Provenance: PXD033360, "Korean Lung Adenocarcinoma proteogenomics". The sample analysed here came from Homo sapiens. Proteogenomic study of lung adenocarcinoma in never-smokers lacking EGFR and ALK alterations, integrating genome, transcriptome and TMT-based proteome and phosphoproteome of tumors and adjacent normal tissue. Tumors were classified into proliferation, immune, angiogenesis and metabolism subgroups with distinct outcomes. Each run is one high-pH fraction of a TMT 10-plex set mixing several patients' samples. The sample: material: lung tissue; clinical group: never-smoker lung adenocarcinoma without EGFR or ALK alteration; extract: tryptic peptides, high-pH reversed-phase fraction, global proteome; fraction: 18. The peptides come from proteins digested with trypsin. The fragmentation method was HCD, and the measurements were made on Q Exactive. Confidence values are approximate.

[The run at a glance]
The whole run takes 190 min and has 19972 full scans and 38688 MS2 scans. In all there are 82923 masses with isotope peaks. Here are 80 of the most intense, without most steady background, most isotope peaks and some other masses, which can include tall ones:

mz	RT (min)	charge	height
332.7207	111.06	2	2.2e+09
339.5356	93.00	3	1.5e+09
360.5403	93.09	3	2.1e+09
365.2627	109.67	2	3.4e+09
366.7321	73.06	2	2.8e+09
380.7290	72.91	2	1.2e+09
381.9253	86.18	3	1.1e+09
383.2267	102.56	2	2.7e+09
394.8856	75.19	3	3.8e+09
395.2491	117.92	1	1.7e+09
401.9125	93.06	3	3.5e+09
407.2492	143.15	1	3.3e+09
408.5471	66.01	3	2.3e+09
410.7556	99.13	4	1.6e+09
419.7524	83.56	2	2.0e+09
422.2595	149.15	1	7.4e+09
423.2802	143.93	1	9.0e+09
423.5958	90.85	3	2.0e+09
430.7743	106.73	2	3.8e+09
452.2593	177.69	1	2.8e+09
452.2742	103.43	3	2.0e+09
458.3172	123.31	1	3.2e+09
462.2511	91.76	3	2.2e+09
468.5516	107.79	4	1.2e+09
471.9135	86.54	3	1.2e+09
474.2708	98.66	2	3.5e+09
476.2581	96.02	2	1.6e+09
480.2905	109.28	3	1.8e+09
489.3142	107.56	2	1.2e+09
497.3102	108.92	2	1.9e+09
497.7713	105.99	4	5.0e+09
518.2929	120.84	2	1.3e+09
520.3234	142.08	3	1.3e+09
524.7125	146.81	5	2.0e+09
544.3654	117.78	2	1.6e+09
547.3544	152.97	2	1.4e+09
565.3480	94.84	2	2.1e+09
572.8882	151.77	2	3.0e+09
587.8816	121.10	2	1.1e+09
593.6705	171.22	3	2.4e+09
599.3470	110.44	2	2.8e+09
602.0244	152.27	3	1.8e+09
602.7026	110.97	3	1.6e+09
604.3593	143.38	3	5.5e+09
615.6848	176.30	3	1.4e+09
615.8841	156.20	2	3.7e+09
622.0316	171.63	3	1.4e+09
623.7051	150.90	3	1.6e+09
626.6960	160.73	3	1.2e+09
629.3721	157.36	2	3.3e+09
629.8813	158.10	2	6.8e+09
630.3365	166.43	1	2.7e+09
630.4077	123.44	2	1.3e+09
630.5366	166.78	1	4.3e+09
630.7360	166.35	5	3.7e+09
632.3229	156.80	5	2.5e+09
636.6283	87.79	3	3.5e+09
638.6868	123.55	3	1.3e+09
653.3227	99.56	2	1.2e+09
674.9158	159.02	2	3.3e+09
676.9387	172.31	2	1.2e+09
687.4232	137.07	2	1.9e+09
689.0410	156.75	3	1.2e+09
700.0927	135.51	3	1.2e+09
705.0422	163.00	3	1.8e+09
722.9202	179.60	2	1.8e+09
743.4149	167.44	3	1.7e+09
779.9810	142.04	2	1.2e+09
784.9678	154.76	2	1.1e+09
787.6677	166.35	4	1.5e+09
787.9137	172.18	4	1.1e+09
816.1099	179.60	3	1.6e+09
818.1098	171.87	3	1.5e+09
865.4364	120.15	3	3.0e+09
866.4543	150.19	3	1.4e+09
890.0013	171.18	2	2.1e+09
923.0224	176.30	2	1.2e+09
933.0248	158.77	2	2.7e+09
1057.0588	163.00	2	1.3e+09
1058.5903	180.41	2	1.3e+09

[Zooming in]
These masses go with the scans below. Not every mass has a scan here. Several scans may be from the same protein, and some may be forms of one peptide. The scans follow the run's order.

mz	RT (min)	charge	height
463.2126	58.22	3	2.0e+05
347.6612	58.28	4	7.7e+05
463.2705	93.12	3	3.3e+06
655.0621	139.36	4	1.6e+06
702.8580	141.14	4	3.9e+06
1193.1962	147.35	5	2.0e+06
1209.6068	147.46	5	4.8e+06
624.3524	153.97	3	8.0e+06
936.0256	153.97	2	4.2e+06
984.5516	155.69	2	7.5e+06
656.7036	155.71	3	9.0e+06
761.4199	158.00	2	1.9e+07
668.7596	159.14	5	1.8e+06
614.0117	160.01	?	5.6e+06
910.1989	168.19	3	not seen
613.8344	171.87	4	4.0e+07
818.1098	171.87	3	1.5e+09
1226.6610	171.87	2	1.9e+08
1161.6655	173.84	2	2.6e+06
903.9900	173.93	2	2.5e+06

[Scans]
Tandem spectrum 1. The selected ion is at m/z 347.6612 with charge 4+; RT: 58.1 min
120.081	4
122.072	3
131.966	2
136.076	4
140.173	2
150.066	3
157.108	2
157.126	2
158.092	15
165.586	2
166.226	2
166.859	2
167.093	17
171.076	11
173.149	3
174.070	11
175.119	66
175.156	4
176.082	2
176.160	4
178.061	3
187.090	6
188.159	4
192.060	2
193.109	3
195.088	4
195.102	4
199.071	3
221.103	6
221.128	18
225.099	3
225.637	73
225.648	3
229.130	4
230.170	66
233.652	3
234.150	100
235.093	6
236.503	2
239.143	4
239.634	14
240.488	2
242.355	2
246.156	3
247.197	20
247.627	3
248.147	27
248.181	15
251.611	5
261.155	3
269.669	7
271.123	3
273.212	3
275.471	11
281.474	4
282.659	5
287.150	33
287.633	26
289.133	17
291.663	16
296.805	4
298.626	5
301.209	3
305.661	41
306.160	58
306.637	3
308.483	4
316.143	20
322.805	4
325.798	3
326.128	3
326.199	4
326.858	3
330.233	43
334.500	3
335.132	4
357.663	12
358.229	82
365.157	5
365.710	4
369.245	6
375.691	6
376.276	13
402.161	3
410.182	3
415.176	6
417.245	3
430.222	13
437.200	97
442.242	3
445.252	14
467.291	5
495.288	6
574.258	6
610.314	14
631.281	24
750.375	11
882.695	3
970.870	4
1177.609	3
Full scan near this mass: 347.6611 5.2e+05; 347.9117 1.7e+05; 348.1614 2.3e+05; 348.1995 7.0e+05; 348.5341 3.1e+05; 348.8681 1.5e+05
Proposed peptides: {"[TMT6plex]-QHDM[Oxidation]GHMMR": "99%"}
From: Fibronectin (FN1, P02751)
Explained peaks: 437.200 (y3) | 358.229 (b1) | 230.170 (whole tag) | 175.119 (y1) | 306.160 (y2) | 330.233 (a1) | 305.661 (b3++) | 248.147 (b2++) | 287.633 (y4++) | 631.281 (y5) | 316.143 (y5++) | 167.093 (int. GH-CO) | 289.133 (y2-NH3) | 158.092 (y1-NH3) | 239.634 (b2-NH3++) | 610.314 (b3) | 750.375 (b5-CH4SO) | 574.258 (y4) | 495.288 (b2) | 467.291 (a2) | 195.088 (int. GH) | 239.143 (b2-H2O++) | 326.128 (int. GHM) | 157.108 (y1-H2O)

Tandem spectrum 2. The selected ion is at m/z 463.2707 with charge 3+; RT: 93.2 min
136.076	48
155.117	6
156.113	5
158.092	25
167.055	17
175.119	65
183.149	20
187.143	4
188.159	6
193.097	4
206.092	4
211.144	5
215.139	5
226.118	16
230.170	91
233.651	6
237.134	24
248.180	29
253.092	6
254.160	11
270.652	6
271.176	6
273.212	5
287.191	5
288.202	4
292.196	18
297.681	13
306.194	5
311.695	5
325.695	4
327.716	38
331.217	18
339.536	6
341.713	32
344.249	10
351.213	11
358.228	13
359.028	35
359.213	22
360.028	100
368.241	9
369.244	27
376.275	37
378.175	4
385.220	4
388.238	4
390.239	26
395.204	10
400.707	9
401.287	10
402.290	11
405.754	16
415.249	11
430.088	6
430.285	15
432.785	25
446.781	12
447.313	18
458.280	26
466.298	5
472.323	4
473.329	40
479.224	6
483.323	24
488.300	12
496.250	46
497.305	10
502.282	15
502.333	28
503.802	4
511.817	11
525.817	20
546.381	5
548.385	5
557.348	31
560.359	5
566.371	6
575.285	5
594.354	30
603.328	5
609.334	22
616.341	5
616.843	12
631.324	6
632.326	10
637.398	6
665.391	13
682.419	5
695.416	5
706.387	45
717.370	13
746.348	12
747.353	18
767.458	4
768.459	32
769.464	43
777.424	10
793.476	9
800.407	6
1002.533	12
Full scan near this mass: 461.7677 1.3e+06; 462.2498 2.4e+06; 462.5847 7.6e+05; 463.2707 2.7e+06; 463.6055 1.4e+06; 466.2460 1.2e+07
Proposed peptides: {"[TMT6plex]-RPQAPITGYR": "99%"}
From: Fibronectin (FN1, P02751)
Explained peaks: 230.170 (whole tag) | 175.119 (y1) | 136.076 (Y immonium) | 496.250 (y4) | 706.387 (y6) | 341.713 (b4++) | 594.354 (b3-NH3) | 390.239 (b5++) | 158.092 (y1-NH3) | 483.323 (b2) | 609.334 (y5) | 525.817 (b8++) | 297.681 (b3-NH3++) | 665.391 (b4-NH3) | 1002.533 (y9) | 446.781 (b6++) | 488.300 (b7-H2O++) | 395.204 (y3) | 777.424 (y7) | 497.305 (b7++) | 233.651 (b2-NH3++) | 479.224 (y4-NH3) | 466.298 (b2-NH3) | 306.194 (b3++) | 682.419 (b4) | 378.175 (y3-NH3)

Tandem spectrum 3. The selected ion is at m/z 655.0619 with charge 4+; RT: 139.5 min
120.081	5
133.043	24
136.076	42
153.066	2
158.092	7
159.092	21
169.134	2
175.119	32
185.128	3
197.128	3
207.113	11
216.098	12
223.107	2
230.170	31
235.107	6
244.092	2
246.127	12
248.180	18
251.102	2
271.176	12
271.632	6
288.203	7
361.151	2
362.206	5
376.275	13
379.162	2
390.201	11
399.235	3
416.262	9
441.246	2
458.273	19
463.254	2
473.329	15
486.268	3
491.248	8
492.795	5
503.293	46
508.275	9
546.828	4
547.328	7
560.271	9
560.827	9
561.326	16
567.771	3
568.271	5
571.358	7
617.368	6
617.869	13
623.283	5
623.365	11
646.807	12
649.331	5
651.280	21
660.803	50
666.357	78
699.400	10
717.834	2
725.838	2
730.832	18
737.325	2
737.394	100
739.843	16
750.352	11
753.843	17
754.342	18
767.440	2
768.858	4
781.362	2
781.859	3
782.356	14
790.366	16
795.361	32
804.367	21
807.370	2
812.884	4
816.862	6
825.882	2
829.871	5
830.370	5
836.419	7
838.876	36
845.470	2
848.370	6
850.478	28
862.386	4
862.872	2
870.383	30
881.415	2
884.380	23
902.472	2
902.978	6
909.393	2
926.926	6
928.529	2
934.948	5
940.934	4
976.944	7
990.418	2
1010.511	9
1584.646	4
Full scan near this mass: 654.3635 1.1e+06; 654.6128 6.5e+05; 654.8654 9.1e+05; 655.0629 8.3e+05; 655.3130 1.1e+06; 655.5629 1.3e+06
Proposed peptides: {"[TMT6plex]-C[Carbamidomethyl]TC[Carbamidomethyl]VGNGRGEWTC[Carbamidomethyl]IAYSQLR": "99%"}
From: Fibronectin (FN1, P02751)
Explained peaks: 737.394 (y6) | 666.357 (y5) | 660.803 (b10++) | 503.293 (y4) | 136.076 (Y immonium) | 795.361 (b12-H2O++) | 175.119 (y1) | 230.170 (whole tag) | 850.478 (y7) | 133.043 (C(cam) immonium) | 884.380 (b13++) | 651.280 (b3) | 804.367 (b12++) | 159.092 (W immonium) | 754.342 (b11++ 13C) | 753.843 (b11++) | 216.098 (int. SQ) | 271.176 (y2-NH3) | 390.201 (b1) | 207.113 (int. AY-CO) | 750.352 (b4) | 416.262 (y3) | 1010.511 (y8) | 491.248 (b2) | 158.092 (y1-NH3) | 288.203 (y2) | 235.107 (int. AY) | 623.283 (a3) | 362.206 (a1) | 567.771 (b8++) | 486.268 (y4-NH3) | 399.235 (y3-NH3) | 185.128 (int. IA) | 251.102 (int. YS) | 223.107 (int. YS-CO) | 463.254 (a2) | 807.370 (b5) | 379.162 (int. YSQ) | 361.151 (int. YSQ-H2O)

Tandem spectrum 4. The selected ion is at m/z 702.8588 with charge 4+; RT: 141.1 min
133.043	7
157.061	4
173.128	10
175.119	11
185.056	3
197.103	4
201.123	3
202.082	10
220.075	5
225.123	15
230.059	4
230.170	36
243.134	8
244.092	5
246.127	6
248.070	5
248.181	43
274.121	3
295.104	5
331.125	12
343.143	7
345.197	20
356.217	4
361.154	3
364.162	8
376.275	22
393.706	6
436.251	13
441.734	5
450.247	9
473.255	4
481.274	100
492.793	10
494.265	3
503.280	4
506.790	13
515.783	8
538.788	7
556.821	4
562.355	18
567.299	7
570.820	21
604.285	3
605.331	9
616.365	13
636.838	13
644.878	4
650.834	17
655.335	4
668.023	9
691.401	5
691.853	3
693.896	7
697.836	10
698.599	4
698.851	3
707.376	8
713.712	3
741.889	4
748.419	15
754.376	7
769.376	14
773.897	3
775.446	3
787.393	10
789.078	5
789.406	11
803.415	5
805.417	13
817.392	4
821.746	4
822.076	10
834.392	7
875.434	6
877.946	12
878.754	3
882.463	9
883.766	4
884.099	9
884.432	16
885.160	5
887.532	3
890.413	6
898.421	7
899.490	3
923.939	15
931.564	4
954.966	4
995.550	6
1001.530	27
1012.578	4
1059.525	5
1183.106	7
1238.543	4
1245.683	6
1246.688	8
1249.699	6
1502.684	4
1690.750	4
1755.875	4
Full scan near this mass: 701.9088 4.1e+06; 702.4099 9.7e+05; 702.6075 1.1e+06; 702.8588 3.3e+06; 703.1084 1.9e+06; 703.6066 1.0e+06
Proposed peptides: {"[TMT6plex]-DNRGNLLQC[Carbamidomethyl]IC[Carbamidomethyl]TGN[Deamidated]GRGEWK[TMT6plex] selected as M+1": "90%"}
From: Fibronectin (FN1, P02751)
Explained peaks: 481.274 (y6++) | 230.170 (whole tag) | 376.275 (y1) | 570.820 (b8++) | 345.197 (b1) | 562.355 (y2) | 650.834 (b9++) | 748.419 (y4) | 923.939 (b14++) | 769.376 (b5-NH3) | 506.790 (b7++) | 331.125 (int. TGN[Deamidated]G) | 697.836 (y10++) | 822.076 (y19+++ 13C) | 787.393 (b11++) | 882.463 (b6-NH3) | 450.247 (b6++) | 707.376 (b10++) | 567.299 (y8++) | 133.043 (C(cam) immonium) | 538.788 (y7++) | 898.421 (y13++) | 754.376 (y11++) | 834.392 (y12++) | 995.550 (b7-NH3) | 246.127 (int. C[Carbamidomethyl]I-CO) | 393.706 (b5++) | 691.401 (y3) | 441.734 (b6-NH3++) | 821.746 (y19+++) | 954.966 (y14++) | 1012.578 (b7) | 655.335 (b4-NH3) | 274.121 (int. C[Carbamidomethyl]I) | 899.490 (b6)

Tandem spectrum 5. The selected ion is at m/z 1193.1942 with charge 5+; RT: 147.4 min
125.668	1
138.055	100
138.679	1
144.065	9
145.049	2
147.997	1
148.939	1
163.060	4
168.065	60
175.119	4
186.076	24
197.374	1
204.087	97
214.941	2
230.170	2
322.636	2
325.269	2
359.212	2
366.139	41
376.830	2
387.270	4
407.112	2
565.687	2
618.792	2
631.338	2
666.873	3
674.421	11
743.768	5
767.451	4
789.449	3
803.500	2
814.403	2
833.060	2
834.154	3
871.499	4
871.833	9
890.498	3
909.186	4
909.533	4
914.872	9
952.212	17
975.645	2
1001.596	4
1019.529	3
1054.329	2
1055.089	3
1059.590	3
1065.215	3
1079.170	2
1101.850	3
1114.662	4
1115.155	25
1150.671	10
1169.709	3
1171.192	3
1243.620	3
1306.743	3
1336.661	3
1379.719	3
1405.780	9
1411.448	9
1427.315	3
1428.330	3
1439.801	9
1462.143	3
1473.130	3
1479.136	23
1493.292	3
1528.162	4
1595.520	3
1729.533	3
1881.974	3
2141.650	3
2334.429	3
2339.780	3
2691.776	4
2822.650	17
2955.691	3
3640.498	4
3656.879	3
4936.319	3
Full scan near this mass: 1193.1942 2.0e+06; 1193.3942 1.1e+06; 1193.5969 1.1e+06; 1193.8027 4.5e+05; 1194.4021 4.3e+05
Proposed peptides: {"[TMT6plex]-ESK[TMT6plex]PLTAQQTTK[TMT6plex]LDAPTNLQFVNETDSTVLVR carrying about 1728 Da of N-glycan of unsettled composition, taking the precursor as the M+2 isotope peak": "90%"}
From: Fibronectin (FN1, P02751)
Explained peaks: 138.055 (HexNAc fragment oxonium) | 204.087 (HexNAc oxonium) | 168.065 (HexNAc-2H2O oxonium) | 366.139 (HexHexNAc oxonium) | 1115.155 (b14++) | 186.076 (HexNAc-H2O oxonium) | 1479.136 (Y1+++) | 674.421 (y6) | 1150.671 (b15++) | 871.833 (b18+++ 13C) | 144.065 (HexNAc fragment oxonium) | 1411.448 (Y0+++) | 743.768 (b14+++) | 387.270 (y3) | 871.499 (b18+++) | 909.186 (b19+++) | 175.119 (y1) | 767.451 (b15+++) | 1306.743 (b18++) | 1379.719 (y12) | 1595.520 (Y2+Fuc+++) | 789.449 (y7) | 890.498 (y8) | 1019.529 (y9) | 1427.315 (b20++) | 230.170 (whole tag) | 803.500 (b3) | 359.212 (b1)

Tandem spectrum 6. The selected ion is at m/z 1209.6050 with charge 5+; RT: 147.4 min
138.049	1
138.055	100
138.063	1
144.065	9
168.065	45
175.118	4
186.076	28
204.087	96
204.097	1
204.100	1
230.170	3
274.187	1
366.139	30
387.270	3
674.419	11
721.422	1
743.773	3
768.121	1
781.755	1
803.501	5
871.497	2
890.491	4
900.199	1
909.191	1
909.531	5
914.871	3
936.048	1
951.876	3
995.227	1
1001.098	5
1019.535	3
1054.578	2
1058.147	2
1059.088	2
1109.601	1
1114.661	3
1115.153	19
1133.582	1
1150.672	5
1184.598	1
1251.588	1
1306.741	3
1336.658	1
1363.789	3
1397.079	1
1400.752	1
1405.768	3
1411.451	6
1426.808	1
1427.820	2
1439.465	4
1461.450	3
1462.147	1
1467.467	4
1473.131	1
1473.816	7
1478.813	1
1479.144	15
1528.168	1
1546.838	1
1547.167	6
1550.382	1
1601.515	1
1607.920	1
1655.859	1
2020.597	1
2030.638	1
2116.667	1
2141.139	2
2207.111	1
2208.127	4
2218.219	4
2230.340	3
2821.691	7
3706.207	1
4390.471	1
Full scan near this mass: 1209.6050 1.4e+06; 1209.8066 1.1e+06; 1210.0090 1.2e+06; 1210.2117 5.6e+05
Proposed peptides: {"[TMT6plex]-ESK[TMT6plex]PLTAQQTTK[TMT6plex]LDAPTNLQFVNETDSTVLVR, glycosylated (about 1810 Da of glycan, composition uncertain), taking the precursor as the M+2 isotope peak": "90%"}
From: Fibronectin (FN1, P02751)
Explained peaks: 138.055 (HexNAc fragment oxonium) | 204.087 (HexNAc oxonium) | 168.065 (HexNAc-2H2O oxonium) | 366.139 (HexHexNAc oxonium) | 186.076 (HexNAc-H2O oxonium) | 1115.153 (b14++) | 1479.144 (Y1+++) | 674.419 (y6) | 144.065 (HexNAc fragment oxonium) | 1411.451 (Y0+++) | 1547.167 (Y2+++ 13C) | 803.501 (b3) | 1001.098 (b12++) | 1150.672 (b15++) | 2218.219 (Y1++) | 890.491 (y8) | 175.118 (y1) | 1019.535 (y9) | 743.773 (b14+++) | 230.170 (whole tag) | 1306.741 (b18++) | 951.876 (b20+++) | 387.270 (y3) | 871.497 (b18+++) | 2116.667 (Y0++) | 274.187 (y2) | 909.191 (b19+++) | 1550.382 (b22++) | 1546.838 (Y2+++) | 1133.582 (y10) | 2020.597 (b31-H2O++) | 1109.601 (Y1++++) | 721.422 (b9++)

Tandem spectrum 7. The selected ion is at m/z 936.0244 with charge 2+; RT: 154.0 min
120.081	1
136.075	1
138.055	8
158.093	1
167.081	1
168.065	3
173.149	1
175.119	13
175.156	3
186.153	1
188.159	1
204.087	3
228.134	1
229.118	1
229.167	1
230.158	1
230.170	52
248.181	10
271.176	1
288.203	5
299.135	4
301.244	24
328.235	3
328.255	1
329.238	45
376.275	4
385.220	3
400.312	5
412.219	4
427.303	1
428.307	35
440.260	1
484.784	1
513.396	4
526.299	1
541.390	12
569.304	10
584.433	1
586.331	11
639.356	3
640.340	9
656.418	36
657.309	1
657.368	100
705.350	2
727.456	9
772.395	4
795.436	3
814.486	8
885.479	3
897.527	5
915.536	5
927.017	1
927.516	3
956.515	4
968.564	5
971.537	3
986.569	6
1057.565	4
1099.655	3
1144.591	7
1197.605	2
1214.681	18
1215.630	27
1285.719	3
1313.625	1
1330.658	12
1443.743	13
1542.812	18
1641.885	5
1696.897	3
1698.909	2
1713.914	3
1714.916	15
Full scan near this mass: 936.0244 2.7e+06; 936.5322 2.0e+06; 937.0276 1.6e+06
Proposed peptides: {"[TMT6plex]-VVIDASTAIDAPSNLR": "99%"}
From: Fibronectin (FN1, P02751)
Explained peaks: 657.368 (y6) | 230.170 (whole tag) | 329.238 (b1) | 656.418 (b4) | 428.307 (b2) | 1215.630 (y12) | 301.244 (a1) | 1214.681 (b10) | 1542.812 (y15) | 175.119 (y1) | 1443.743 (y14) | 1330.658 (y13) | 541.390 (b3) | 586.331 (y5) | 569.304 (y5-NH3) | 640.340 (y6-NH3) | 727.456 (b5) | 814.486 (b6) | 1144.591 (y11) | 986.569 (b8) | 288.203 (y2) | 968.564 (b8-H2O) | 915.536 (b7) | 400.312 (a2) | 897.527 (b7-H2O) | 956.515 (y9) | 1057.565 (y10) | 299.135 (int. PSN) | 412.219 (int. PSNL) | 513.396 (a3) | 772.395 (y7) | 639.356 (y6-H2O) | 385.220 (y3-NH3) | 885.479 (y8) | 1285.719 (b11) | 1099.655 (b9) | 927.516 (prec-NH3++) | 228.134 (int. NL) | 1313.625 (y13-NH3) | 158.093 (y1-NH3) | 229.118 (int. ID) | 927.017 (prec-H2O++) | 271.176 (y2-NH3)

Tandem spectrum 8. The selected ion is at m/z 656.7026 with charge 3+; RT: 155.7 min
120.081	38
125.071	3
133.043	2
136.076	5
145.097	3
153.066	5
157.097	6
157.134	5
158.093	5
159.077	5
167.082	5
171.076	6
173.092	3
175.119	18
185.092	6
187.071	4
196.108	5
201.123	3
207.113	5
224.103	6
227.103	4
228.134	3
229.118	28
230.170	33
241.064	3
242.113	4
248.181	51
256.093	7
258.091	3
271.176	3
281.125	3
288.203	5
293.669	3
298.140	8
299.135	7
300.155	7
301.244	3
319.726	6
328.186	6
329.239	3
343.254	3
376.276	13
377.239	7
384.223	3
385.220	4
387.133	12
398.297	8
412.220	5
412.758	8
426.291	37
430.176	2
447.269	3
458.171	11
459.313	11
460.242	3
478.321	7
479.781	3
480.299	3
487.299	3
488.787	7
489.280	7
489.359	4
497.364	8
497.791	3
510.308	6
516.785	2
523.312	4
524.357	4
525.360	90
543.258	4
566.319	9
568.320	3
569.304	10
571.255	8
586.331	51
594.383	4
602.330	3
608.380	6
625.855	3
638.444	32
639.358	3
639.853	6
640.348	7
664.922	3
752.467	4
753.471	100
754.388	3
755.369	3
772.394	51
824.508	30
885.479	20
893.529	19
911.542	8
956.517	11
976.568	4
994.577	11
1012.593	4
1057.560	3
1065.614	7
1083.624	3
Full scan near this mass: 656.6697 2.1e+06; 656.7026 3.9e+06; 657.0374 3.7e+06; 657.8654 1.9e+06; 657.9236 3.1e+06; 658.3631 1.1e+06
Relative to scan 7, this peptide measures about 97.05 Da heavier. Shared peaks include that scan's y1, y2, y5, y7, y8, y9 and y10. Moved by the same mass: that scan's b1 to 426.291 (b2 here), b2 to 525.360 (b3 here), b3 to 638.444 (b4 here), b4 to 753.471 (b5 here), b5 to 824.508 (b6 here).
Proposed peptides: {"[TMT6plex]-PVVIDASTAIDAPSNLR": "99%"}
From: Fibronectin (FN1, P02751)
Explained peaks: 753.471 (b5) | 525.360 (b3) | 586.331 (y5) | 772.394 (y7) | 426.291 (b2) | 230.170 (whole tag) | 638.444 (b4) | 824.508 (b6) | 229.118 (int. ID) | 885.479 (y8) | 893.529 (b7-H2O) | 175.119 (y1) | 956.517 (y9) | 994.577 (b8-H2O) | 569.304 (y5-NH3) | 911.542 (b7) | 398.297 (a2) | 497.364 (a3) | 300.155 (int. IDA) | 299.135 (int. PSN) | 489.280 (y4) | 1065.614 (b9-H2O) | 185.092 (int. PS) | 328.186 (int. VID) | 157.097 (int. PS-CO) | 159.077 (int. AS) | 167.082 (int. PS-H2O) | 288.203 (y2) | 412.220 (int. PSNL) | 158.093 (y1-NH3) | 187.071 (int. DA) | 385.220 (y3-NH3) | 1012.593 (b8) | 755.369 (y7-NH3) | 639.358 (y6-H2O) | 281.125 (int. PSN-H2O) | 228.134 (int. NL) | 293.669 (y5++) | 1057.560 (y10) | 1083.624 (b9) | 173.092 (int. TA) | 201.123 (int. ID-CO) | 271.176 (y2-NH3) | 754.388 (y7-H2O) | 568.320 (y5-H2O) | 145.097 (int. TA-CO)

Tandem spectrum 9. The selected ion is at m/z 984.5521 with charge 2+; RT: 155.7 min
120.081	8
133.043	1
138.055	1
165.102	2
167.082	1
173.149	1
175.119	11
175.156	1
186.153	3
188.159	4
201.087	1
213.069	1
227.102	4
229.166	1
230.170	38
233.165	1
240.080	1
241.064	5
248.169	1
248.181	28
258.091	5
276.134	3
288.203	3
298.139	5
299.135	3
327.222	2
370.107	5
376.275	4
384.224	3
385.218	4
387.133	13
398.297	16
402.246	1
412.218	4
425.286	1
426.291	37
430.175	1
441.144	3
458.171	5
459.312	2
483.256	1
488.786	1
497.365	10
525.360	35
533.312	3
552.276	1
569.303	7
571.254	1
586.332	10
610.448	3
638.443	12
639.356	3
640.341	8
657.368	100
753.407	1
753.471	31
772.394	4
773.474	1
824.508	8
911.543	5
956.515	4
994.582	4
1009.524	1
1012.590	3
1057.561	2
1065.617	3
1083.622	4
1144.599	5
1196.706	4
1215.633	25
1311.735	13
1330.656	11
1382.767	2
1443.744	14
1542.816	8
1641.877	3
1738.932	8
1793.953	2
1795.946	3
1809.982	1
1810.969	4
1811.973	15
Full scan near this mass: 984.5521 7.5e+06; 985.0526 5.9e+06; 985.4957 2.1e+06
The same neutral mass as scan 8, at another charge and at about the same time. Recurring here: scan 8's b8, b9, y1, y2, y5, y7, y9 and y10.
Proposed peptides: {"[TMT6plex]-PVVIDASTAIDAPSNLR": "99%"}
From: Fibronectin (FN1, P02751)
Explained peaks: 657.368 (y6) | 230.170 (whole tag) | 426.291 (b2) | 525.360 (b3) | 753.471 (b5) | 1215.633 (y12) | 398.297 (a2) | 1443.744 (y14) | 1311.735 (b11) | 638.443 (b4) | 1330.656 (y13) | 175.119 (y1) | 497.365 (a3) | 586.332 (y5) | 824.508 (b6) | 1542.816 (y15) | 640.341 (y6-NH3) | 569.303 (y5-NH3) | 1144.599 (y11) | 911.543 (b7) | 994.582 (b8-H2O) | 412.218 (int. PSNL) | 1083.622 (b9) | 1196.706 (b10) | 385.218 (y3-NH3) | 956.515 (y9) | 772.394 (y7) | 1641.877 (y16) | 299.135 (int. PSN) | 288.203 (y2) | 1065.617 (b9-H2O) | 1012.590 (b8) | 610.448 (a4) | 639.356 (y6-H2O) | 1057.561 (y10) | 1382.767 (b12) | 327.222 (b1) | 402.246 (y3)

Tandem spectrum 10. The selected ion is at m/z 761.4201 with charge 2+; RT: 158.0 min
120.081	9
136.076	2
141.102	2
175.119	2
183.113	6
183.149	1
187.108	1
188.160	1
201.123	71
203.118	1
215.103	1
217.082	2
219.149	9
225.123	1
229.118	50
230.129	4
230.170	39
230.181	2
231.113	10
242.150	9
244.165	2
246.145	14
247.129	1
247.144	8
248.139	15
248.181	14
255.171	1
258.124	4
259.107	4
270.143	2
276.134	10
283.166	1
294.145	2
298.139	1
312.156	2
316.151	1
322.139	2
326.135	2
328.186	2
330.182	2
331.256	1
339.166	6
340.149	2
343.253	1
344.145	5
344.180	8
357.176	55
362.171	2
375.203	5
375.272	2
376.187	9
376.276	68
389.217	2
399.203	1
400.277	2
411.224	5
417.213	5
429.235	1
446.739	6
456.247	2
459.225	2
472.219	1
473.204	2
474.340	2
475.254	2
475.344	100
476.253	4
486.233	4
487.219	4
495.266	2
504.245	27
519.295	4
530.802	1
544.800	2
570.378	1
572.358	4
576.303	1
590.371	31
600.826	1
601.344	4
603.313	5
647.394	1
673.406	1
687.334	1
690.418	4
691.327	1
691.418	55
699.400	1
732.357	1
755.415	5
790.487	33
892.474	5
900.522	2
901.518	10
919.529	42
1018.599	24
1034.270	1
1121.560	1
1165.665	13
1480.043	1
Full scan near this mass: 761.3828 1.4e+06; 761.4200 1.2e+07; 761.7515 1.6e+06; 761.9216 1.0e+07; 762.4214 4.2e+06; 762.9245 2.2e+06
Proposed peptides: {"DLQFVEVTDVK[TMT6plex]": "99%"}
From: Fibronectin (FN1, P02751)
Explained peaks: 475.344 (y2) | 201.123 (a2) | 376.276 (y1) | 357.176 (b3) | 691.418 (y4) | 229.118 (b2) | 919.529 (y6) | 230.170 (whole tag) | 790.487 (y5) | 590.371 (y3) | 504.245 (b4) | 1018.599 (y7) | 248.139 (int. QF-CO) | 1165.665 (y8) | 276.134 (int. QF) | 901.518 (y6-H2O) | 242.150 (int. LQ) | 219.149 (int. FV-CO) | 376.187 (int. FVE) | 120.081 (F immonium) | 247.144 (int. FV) | 339.166 (b3-H2O) | 375.203 (int. QFV) | 603.313 (b5) | 487.219 (b4-NH3) | 572.358 (y3-H2O) | 486.233 (b4-H2O) | 476.253 (a4) | 475.254 (int. FVEV) | 328.186 (int. VEV) | 389.217 (int. LQF) | 217.082 (int. TD) | 340.149 (b3-NH3) | 673.406 (y4-H2O) | 732.357 (b6) | 316.151 (int. VTD) | 187.108 (int. DV-CO) | 215.103 (int. DV) | 298.139 (int. VTD-H2O) | 429.235 (int. VEVT)

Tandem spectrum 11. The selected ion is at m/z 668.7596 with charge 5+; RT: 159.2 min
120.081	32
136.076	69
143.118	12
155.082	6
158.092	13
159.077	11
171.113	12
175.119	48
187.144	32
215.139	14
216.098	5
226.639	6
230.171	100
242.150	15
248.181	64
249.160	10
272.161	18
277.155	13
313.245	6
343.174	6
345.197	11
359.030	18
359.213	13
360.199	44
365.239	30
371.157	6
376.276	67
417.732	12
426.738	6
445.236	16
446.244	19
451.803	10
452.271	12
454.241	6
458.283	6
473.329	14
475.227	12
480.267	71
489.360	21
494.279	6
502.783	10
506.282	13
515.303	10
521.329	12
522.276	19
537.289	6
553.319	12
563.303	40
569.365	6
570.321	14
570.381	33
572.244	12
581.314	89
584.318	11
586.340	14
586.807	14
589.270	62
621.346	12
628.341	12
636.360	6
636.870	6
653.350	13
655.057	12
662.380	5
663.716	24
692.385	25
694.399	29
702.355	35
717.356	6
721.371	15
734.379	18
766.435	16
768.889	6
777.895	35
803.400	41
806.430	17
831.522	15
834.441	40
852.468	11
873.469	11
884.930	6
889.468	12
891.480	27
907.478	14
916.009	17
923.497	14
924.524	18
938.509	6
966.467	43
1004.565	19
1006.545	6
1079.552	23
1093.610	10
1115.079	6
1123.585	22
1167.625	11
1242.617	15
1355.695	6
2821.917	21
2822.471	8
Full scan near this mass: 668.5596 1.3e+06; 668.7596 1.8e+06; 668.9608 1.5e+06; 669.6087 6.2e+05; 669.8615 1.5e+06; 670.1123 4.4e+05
Proposed peptides: {"[TMT6plex]-SYTITGLQPGTDYK[TMT6plex]IYLYTLNDNAR selected as M+1": "99%"}
From: Fibronectin (FN1, P02751)
Explained peaks: 230.171 (whole tag) | 581.314 (b3) | 480.267 (b2) | 136.076 (Y immonium) | 589.270 (y5) | 175.119 (y1) | 360.199 (y3) | 966.467 (y8) | 803.400 (y7) | 563.303 (b3-H2O) | 702.355 (y6) | 694.399 (b4) | 891.480 (int. PGTDYK[TMT6plex]) | 1079.552 (y9) | 1123.585 (y17++) | 272.161 (int. ITG) | 1242.617 (y10) | 158.092 (y1-NH3) | 475.227 (y4) | 452.271 (a2) | 553.319 (a3) | 572.244 (y5-NH3) | 852.468 (b6) | 1093.610 (b8) | 371.157 (int. PGTD) | 636.360 (int. DYK[TMT6plex]) | 1355.695 (y11) | 343.174 (y3-NH3) | 938.509 (y13++) | 1115.079 (y17-NH3++)

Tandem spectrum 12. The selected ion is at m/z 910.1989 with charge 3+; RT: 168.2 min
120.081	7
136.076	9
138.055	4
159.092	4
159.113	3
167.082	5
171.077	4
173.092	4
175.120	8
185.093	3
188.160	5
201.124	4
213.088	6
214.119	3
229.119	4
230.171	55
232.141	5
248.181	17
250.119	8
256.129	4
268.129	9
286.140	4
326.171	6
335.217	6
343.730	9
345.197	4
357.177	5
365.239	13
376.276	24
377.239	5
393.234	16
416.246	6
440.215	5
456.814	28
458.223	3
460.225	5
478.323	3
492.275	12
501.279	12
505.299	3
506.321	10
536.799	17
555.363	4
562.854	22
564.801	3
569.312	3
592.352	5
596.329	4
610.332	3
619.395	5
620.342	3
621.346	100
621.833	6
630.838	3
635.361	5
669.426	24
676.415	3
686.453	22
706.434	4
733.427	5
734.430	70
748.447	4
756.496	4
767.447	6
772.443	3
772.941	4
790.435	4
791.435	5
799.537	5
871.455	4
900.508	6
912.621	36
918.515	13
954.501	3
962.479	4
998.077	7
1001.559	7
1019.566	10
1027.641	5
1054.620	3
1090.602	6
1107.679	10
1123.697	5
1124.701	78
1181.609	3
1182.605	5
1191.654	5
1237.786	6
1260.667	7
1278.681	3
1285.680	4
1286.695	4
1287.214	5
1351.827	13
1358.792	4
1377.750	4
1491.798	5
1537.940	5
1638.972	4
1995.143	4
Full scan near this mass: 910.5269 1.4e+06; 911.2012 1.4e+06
Proposed peptides: {"[TMT6plex]-YLDLPSTATSVNIPDLLPGRK[TMT6plex]": "90%"}
From: Fibronectin (FN1, P02751)
Explained peaks: 621.346 (b3) | 1124.701 (y8) | 734.430 (b4) | 230.171 (whole tag) | 912.621 (y6) | 456.814 (y6++) | 669.426 (y4-NH3) | 376.276 (y1) | 562.854 (y8++) | 686.453 (y4) | 393.234 (b1) | 365.239 (a1) | 1351.827 (y10) | 918.515 (b6) | 1019.566 (b7) | 506.321 (b2) | 1107.679 (y8-NH3) | 268.129 (int. PST-H2O) | 136.076 (Y immonium) | 343.730 (y4++) | 998.077 (y17++) | 1001.559 (b7-H2O) | 1260.667 (b10-H2O) | 213.088 (int. PD) | 1237.786 (y9) | 900.508 (b6-H2O) | 326.171 (int. DLP) | 335.217 (y4-NH3++) | 1090.602 (b8) | 1537.940 (y12) | 1027.641 (y7) | 1191.654 (b9) | 619.395 (y9++) | 440.215 (int. NIPD) | 167.082 (int. PS-H2O) | 357.177 (int. PSTA) | 1491.798 (b12) | 799.537 (y5) | 706.434 (a4) | 286.140 (int. PST) | 173.092 (int. TA) | 1638.972 (y13) | 229.119 (int. LD) | 1377.750 (b11) | 201.124 (int. LD-CO) | 1995.143 (y17) | 185.093 (int. PS) | 1278.681 (b10) | 478.323 (a2) | 676.415 (y10++) | 214.119 (int. VN) | 458.223 (int. PSTAT) | 1054.620 (y18++)

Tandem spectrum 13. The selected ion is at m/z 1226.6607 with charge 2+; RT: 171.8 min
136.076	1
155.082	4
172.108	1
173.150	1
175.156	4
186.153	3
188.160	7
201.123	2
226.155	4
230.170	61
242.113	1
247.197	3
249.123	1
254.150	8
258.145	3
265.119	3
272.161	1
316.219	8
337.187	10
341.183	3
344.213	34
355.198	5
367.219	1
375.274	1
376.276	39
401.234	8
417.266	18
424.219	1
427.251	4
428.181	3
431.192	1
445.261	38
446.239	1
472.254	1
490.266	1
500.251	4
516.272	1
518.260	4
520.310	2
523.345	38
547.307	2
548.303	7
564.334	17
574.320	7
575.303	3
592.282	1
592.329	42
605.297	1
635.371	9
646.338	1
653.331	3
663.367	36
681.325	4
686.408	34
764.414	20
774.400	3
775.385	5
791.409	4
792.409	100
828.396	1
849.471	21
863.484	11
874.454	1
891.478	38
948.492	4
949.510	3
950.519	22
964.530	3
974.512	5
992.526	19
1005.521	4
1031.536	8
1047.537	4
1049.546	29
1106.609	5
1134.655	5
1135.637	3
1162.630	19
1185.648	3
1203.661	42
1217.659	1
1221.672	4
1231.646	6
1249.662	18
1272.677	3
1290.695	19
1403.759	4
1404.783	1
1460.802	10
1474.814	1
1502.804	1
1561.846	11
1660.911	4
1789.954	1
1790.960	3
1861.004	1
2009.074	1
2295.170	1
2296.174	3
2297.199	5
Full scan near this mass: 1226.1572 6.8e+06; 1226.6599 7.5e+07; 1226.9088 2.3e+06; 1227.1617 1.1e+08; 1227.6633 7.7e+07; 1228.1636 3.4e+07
Proposed peptides: {"[TMT6plex]-NTFAEVTGLSPGVTYYFK[TMT6plex]": "99%"}
From: Fibronectin (FN1, P02751)
Explained peaks: 792.409 (b5) | 230.170 (whole tag) | 1203.661 (y8) | 592.329 (b3) | 376.276 (y1) | 523.345 (y2) | 891.478 (b6) | 445.261 (b2) | 663.367 (b4) | 344.213 (b1) | 686.408 (y3) | 1049.546 (b8) | 950.519 (y5) | 849.471 (y4) | 764.414 (a5) | 1162.630 (b9) | 1290.695 (y9) | 992.526 (b7) | 417.266 (a2) | 1249.662 (b10) | 564.334 (a3) | 863.484 (a6) | 1561.846 (y12) | 1460.802 (y11) | 635.371 (a4) | 1031.536 (b8-H2O) | 316.219 (a1) | 254.150 (int. PGV) | 574.320 (b3-H2O) | 1231.646 (b10-H2O) | 1106.609 (y7) | 775.385 (b5-NH3) | 355.198 (int. GLSP) | 974.512 (b7-H2O) | 427.251 (b2-H2O) | 155.082 (int. PG) | 1221.672 (a10) | 681.325 (int. PGVTYY) | 1660.911 (y13) | 518.260 (int. PGVTY) | 258.145 (int. VTG) | 1185.648 (y8-H2O) | 964.530 (a7) | 774.400 (b5-H2O) | 575.303 (b3-NH3) | 265.119 (int. TY) | 1272.677 (y9-H2O) | 341.183 (int. SPGV) | 428.181 (int. TYY) | 201.123 (int. VT) | 136.076 (Y immonium) | 1474.814 (a13) | 242.113 (int. SPG) | 1861.004 (y15) | 874.454 (b6-NH3) | 1217.659 (prec-H2O++) | 272.161 (int. TGL) | 1502.804 (b13) | 249.123 (int. TF) | 1789.954 (y14) | 646.338 (b4-NH3)

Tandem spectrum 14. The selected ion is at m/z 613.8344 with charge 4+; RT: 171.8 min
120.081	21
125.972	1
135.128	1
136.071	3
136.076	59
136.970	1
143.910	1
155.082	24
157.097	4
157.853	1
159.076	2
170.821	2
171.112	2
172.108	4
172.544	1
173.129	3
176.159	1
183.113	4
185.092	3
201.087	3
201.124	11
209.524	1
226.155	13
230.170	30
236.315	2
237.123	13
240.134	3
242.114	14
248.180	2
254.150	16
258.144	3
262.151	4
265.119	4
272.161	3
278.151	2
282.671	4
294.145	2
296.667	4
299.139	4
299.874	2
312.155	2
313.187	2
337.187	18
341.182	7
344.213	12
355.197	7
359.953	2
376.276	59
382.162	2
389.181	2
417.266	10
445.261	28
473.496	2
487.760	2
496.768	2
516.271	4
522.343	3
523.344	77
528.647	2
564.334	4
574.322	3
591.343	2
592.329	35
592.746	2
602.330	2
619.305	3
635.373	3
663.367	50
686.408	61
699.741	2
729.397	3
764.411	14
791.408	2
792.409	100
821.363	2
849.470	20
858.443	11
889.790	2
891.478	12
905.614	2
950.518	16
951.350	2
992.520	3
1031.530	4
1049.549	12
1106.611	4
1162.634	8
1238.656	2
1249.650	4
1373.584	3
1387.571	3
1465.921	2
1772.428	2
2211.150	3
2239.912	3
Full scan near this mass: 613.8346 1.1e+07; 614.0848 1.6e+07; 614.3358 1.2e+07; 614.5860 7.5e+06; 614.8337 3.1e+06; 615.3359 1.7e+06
The same neutral mass as scan 13, in a different charge state and at about the same time. Recurring here: that scan's b8, b9, y1, y2, y3, y4, y5 and y7.
Proposed peptides: {"[TMT6plex]-NTFAEVTGLSPGVTYYFK[TMT6plex]": "99%"}
From: Fibronectin (FN1, P02751)
Explained peaks: 792.409 (b5) | 523.344 (y2) | 686.408 (y3) | 376.276 (y1) | 136.076 (Y immonium) | 663.367 (b4) | 592.329 (b3) | 230.170 (whole tag) | 445.261 (b2) | 155.082 (int. PG) | 120.081 (F immonium) | 849.470 (y4) | 950.518 (y5) | 254.150 (int. PGV) | 764.411 (a5) | 242.114 (int. SPG) | 237.123 (int. TY-CO) | 891.478 (b6) | 344.213 (b1) | 1049.549 (b8) | 201.124 (int. VT) | 417.266 (a2) | 1162.634 (b9) | 341.182 (int. SPGV) | 355.197 (int. GLSP) | 265.119 (int. TY) | 564.334 (a3) | 1031.530 (b8-H2O) | 1106.611 (y7) | 183.113 (int. VT-H2O) | 157.097 (int. GV) | 635.373 (a4) | 201.087 (int. AE) | 258.144 (int. VTG) | 992.520 (b7) | 272.161 (int. TGL) | 185.092 (int. SP) | 574.322 (b3-H2O) | 240.134 (int. VTG-H2O) | 173.129 (int. VT-CO) | 602.330 (y8++) | 159.076 (int. TG) | 171.112 (int. GL)

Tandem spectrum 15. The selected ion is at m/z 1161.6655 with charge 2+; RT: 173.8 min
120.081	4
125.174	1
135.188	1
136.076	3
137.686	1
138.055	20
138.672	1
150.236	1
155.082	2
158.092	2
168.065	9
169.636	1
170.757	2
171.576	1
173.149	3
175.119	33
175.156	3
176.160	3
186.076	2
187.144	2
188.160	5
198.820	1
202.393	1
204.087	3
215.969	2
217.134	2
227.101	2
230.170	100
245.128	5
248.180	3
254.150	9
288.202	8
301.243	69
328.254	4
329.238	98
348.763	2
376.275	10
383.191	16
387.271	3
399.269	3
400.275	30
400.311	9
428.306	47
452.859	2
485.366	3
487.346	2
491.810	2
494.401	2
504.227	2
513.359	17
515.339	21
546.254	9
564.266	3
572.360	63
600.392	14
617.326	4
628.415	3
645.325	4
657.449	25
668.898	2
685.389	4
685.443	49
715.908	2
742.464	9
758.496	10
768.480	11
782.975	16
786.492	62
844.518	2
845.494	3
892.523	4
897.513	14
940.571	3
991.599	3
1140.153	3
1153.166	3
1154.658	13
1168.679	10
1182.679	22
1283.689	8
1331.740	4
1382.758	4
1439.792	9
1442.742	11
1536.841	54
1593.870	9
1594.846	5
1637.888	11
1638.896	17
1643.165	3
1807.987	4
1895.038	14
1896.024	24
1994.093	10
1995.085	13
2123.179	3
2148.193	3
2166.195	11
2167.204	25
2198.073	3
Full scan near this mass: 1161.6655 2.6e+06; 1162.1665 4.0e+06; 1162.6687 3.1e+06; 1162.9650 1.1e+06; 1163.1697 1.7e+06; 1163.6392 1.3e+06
Proposed peptides: {"[TMT6plex]-VVSGLTPGVEYVYTIQVLR": "99%"}
From: Fibronectin (FN1, P02751)
Explained peaks: 230.170 (whole tag) | 329.238 (b1) | 301.243 (a1) | 572.360 (b4) | 786.492 (b6) | 1536.841 (y13) | 685.443 (b5) | 428.306 (b2) | 175.119 (y1) | 657.449 (a5) | 515.339 (b3) | 1638.896 (y14 13C) | 383.191 (int. PGVE) | 1895.038 (y17) | 1154.658 (y9) | 1995.085 (y18 13C) | 1637.888 (y14) | 768.480 (b6-H2O) | 1168.679 (b10) | 1994.093 (y18) | 758.496 (a6) | 1593.870 (b13) | 400.311 (a2) | 1439.792 (y12) | 546.254 (int. PGVEY) | 254.150 (int. PGV) | 1283.689 (y10) | 288.202 (y2) | 1331.740 (b11) | 645.325 (int. PGVEYV) | 1807.987 (b15) | 1382.758 (y11) | 892.523 (y7) | 136.076 (Y immonium) | 387.271 (y3) | 940.571 (b8) | 628.415 (y5) | 991.599 (y8) | 487.346 (a3) | 158.092 (y1-NH3) | 155.082 (int. PG)

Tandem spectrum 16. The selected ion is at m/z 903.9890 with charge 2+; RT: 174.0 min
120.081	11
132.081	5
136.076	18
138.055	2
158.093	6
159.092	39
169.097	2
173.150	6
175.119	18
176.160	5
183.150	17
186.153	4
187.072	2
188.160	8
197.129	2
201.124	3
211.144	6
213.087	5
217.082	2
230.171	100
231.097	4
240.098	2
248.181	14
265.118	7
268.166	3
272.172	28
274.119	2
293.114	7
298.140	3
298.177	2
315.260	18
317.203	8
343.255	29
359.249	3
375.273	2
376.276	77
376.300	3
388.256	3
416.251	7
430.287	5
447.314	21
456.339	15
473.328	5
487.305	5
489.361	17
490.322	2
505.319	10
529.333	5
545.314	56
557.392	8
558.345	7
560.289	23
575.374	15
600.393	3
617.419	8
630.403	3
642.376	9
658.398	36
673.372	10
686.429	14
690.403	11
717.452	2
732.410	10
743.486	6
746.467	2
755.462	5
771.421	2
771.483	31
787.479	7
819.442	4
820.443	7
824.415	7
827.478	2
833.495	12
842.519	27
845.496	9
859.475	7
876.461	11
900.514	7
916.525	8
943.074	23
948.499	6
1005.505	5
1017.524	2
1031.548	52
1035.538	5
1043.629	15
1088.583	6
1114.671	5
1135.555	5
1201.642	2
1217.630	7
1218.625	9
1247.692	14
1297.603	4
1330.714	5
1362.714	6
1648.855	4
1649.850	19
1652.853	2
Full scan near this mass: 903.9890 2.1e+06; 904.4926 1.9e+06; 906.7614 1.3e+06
Proposed peptides: {"[TMT6plex]-SQDLFQSWVAQLR": "90%"}
From: Oxysterol-binding protein-related protein 7 (OSBPL7, Q9BZF2)
Explained peaks: 230.171 (whole tag) | 159.092 (W immonium) | 560.289 (b3) | 175.119 (y1) | 1247.692 (y10) | 120.081 (F immonium) | 673.372 (b4) | 317.203 (b1) | 820.443 (b5) | 859.475 (y7) | 1362.714 (y11) | 158.093 (y1-NH3) | 948.499 (b6) | 1035.538 (b7) | 487.305 (y4) | 1017.524 (b7-H2O)

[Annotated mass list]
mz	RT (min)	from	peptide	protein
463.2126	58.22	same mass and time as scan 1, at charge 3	[TMT6plex]-QHDM[Oxidation]GHMMR	FN1
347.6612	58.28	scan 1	[TMT6plex]-QHDM[Oxidation]GHMMR	FN1
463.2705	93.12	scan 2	[TMT6plex]-RPQAPITGYR	FN1
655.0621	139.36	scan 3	[TMT6plex]-C[Carbamidomethyl]TC[Carbamidomethyl]VGNGRGEWTC[Carbamidomethyl]IAYSQLR	FN1
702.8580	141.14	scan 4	[TMT6plex]-DNRGNLLQC[Carbamidomethyl]IC[Carbamidomethyl]TGN[Deamidated]GRGEWK[TMT6plex] selected as M+1	FN1
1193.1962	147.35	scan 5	[TMT6plex]-ESK[TMT6plex]PLTAQQTTK[TMT6plex]LDAPTNLQFVNETDSTVLVR carrying about 1728 Da of N-glycan of unsettled composition, taking the precursor as the M+2 isotope peak	FN1
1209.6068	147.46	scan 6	[TMT6plex]-ESK[TMT6plex]PLTAQQTTK[TMT6plex]LDAPTNLQFVNETDSTVLVR with an N-glycan of about 1810 Da, composition not settled, taking the precursor as the M+2 isotope peak	FN1
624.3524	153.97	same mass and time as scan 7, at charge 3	[TMT6plex]-VVIDASTAIDAPSNLR	FN1
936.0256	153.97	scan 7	[TMT6plex]-VVIDASTAIDAPSNLR	FN1
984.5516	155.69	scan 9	[TMT6plex]-PVVIDASTAIDAPSNLR	FN1
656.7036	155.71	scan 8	[TMT6plex]-PVVIDASTAIDAPSNLR	FN1
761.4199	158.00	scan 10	DLQFVEVTDVK[TMT6plex]	FN1
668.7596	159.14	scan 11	[TMT6plex]-SYTITGLQPGTDYK[TMT6plex]IYLYTLNDNAR selected as M+1	FN1
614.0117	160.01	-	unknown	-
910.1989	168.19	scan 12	[TMT6plex]-YLDLPSTATSVNIPDLLPGRK[TMT6plex]	FN1
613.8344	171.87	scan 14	[TMT6plex]-NTFAEVTGLSPGVTYYFK[TMT6plex]	FN1
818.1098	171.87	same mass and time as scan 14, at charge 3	[TMT6plex]-NTFAEVTGLSPGVTYYFK[TMT6plex]	FN1
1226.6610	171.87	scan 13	[TMT6plex]-NTFAEVTGLSPGVTYYFK[TMT6plex]	FN1
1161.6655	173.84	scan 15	[TMT6plex]-VVSGLTPGVEYVYTIQVLR	FN1
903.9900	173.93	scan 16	[TMT6plex]-SQDLFQSWVAQLR	OSBPL7

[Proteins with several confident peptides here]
- Scans 1, 2, 3, 4, 5, 6, 7, 8, 9, 10, 11, 12, 13, 14 and 15: 12 peptides of Fibronectin (FN1, P02751). These scans cover residues 250-269, 487-515, 765-785, 833-842, 912-922, 959-976, 985-1016, 1139-1157, 1958-1982 and 1985-2001 of its 2477 residues.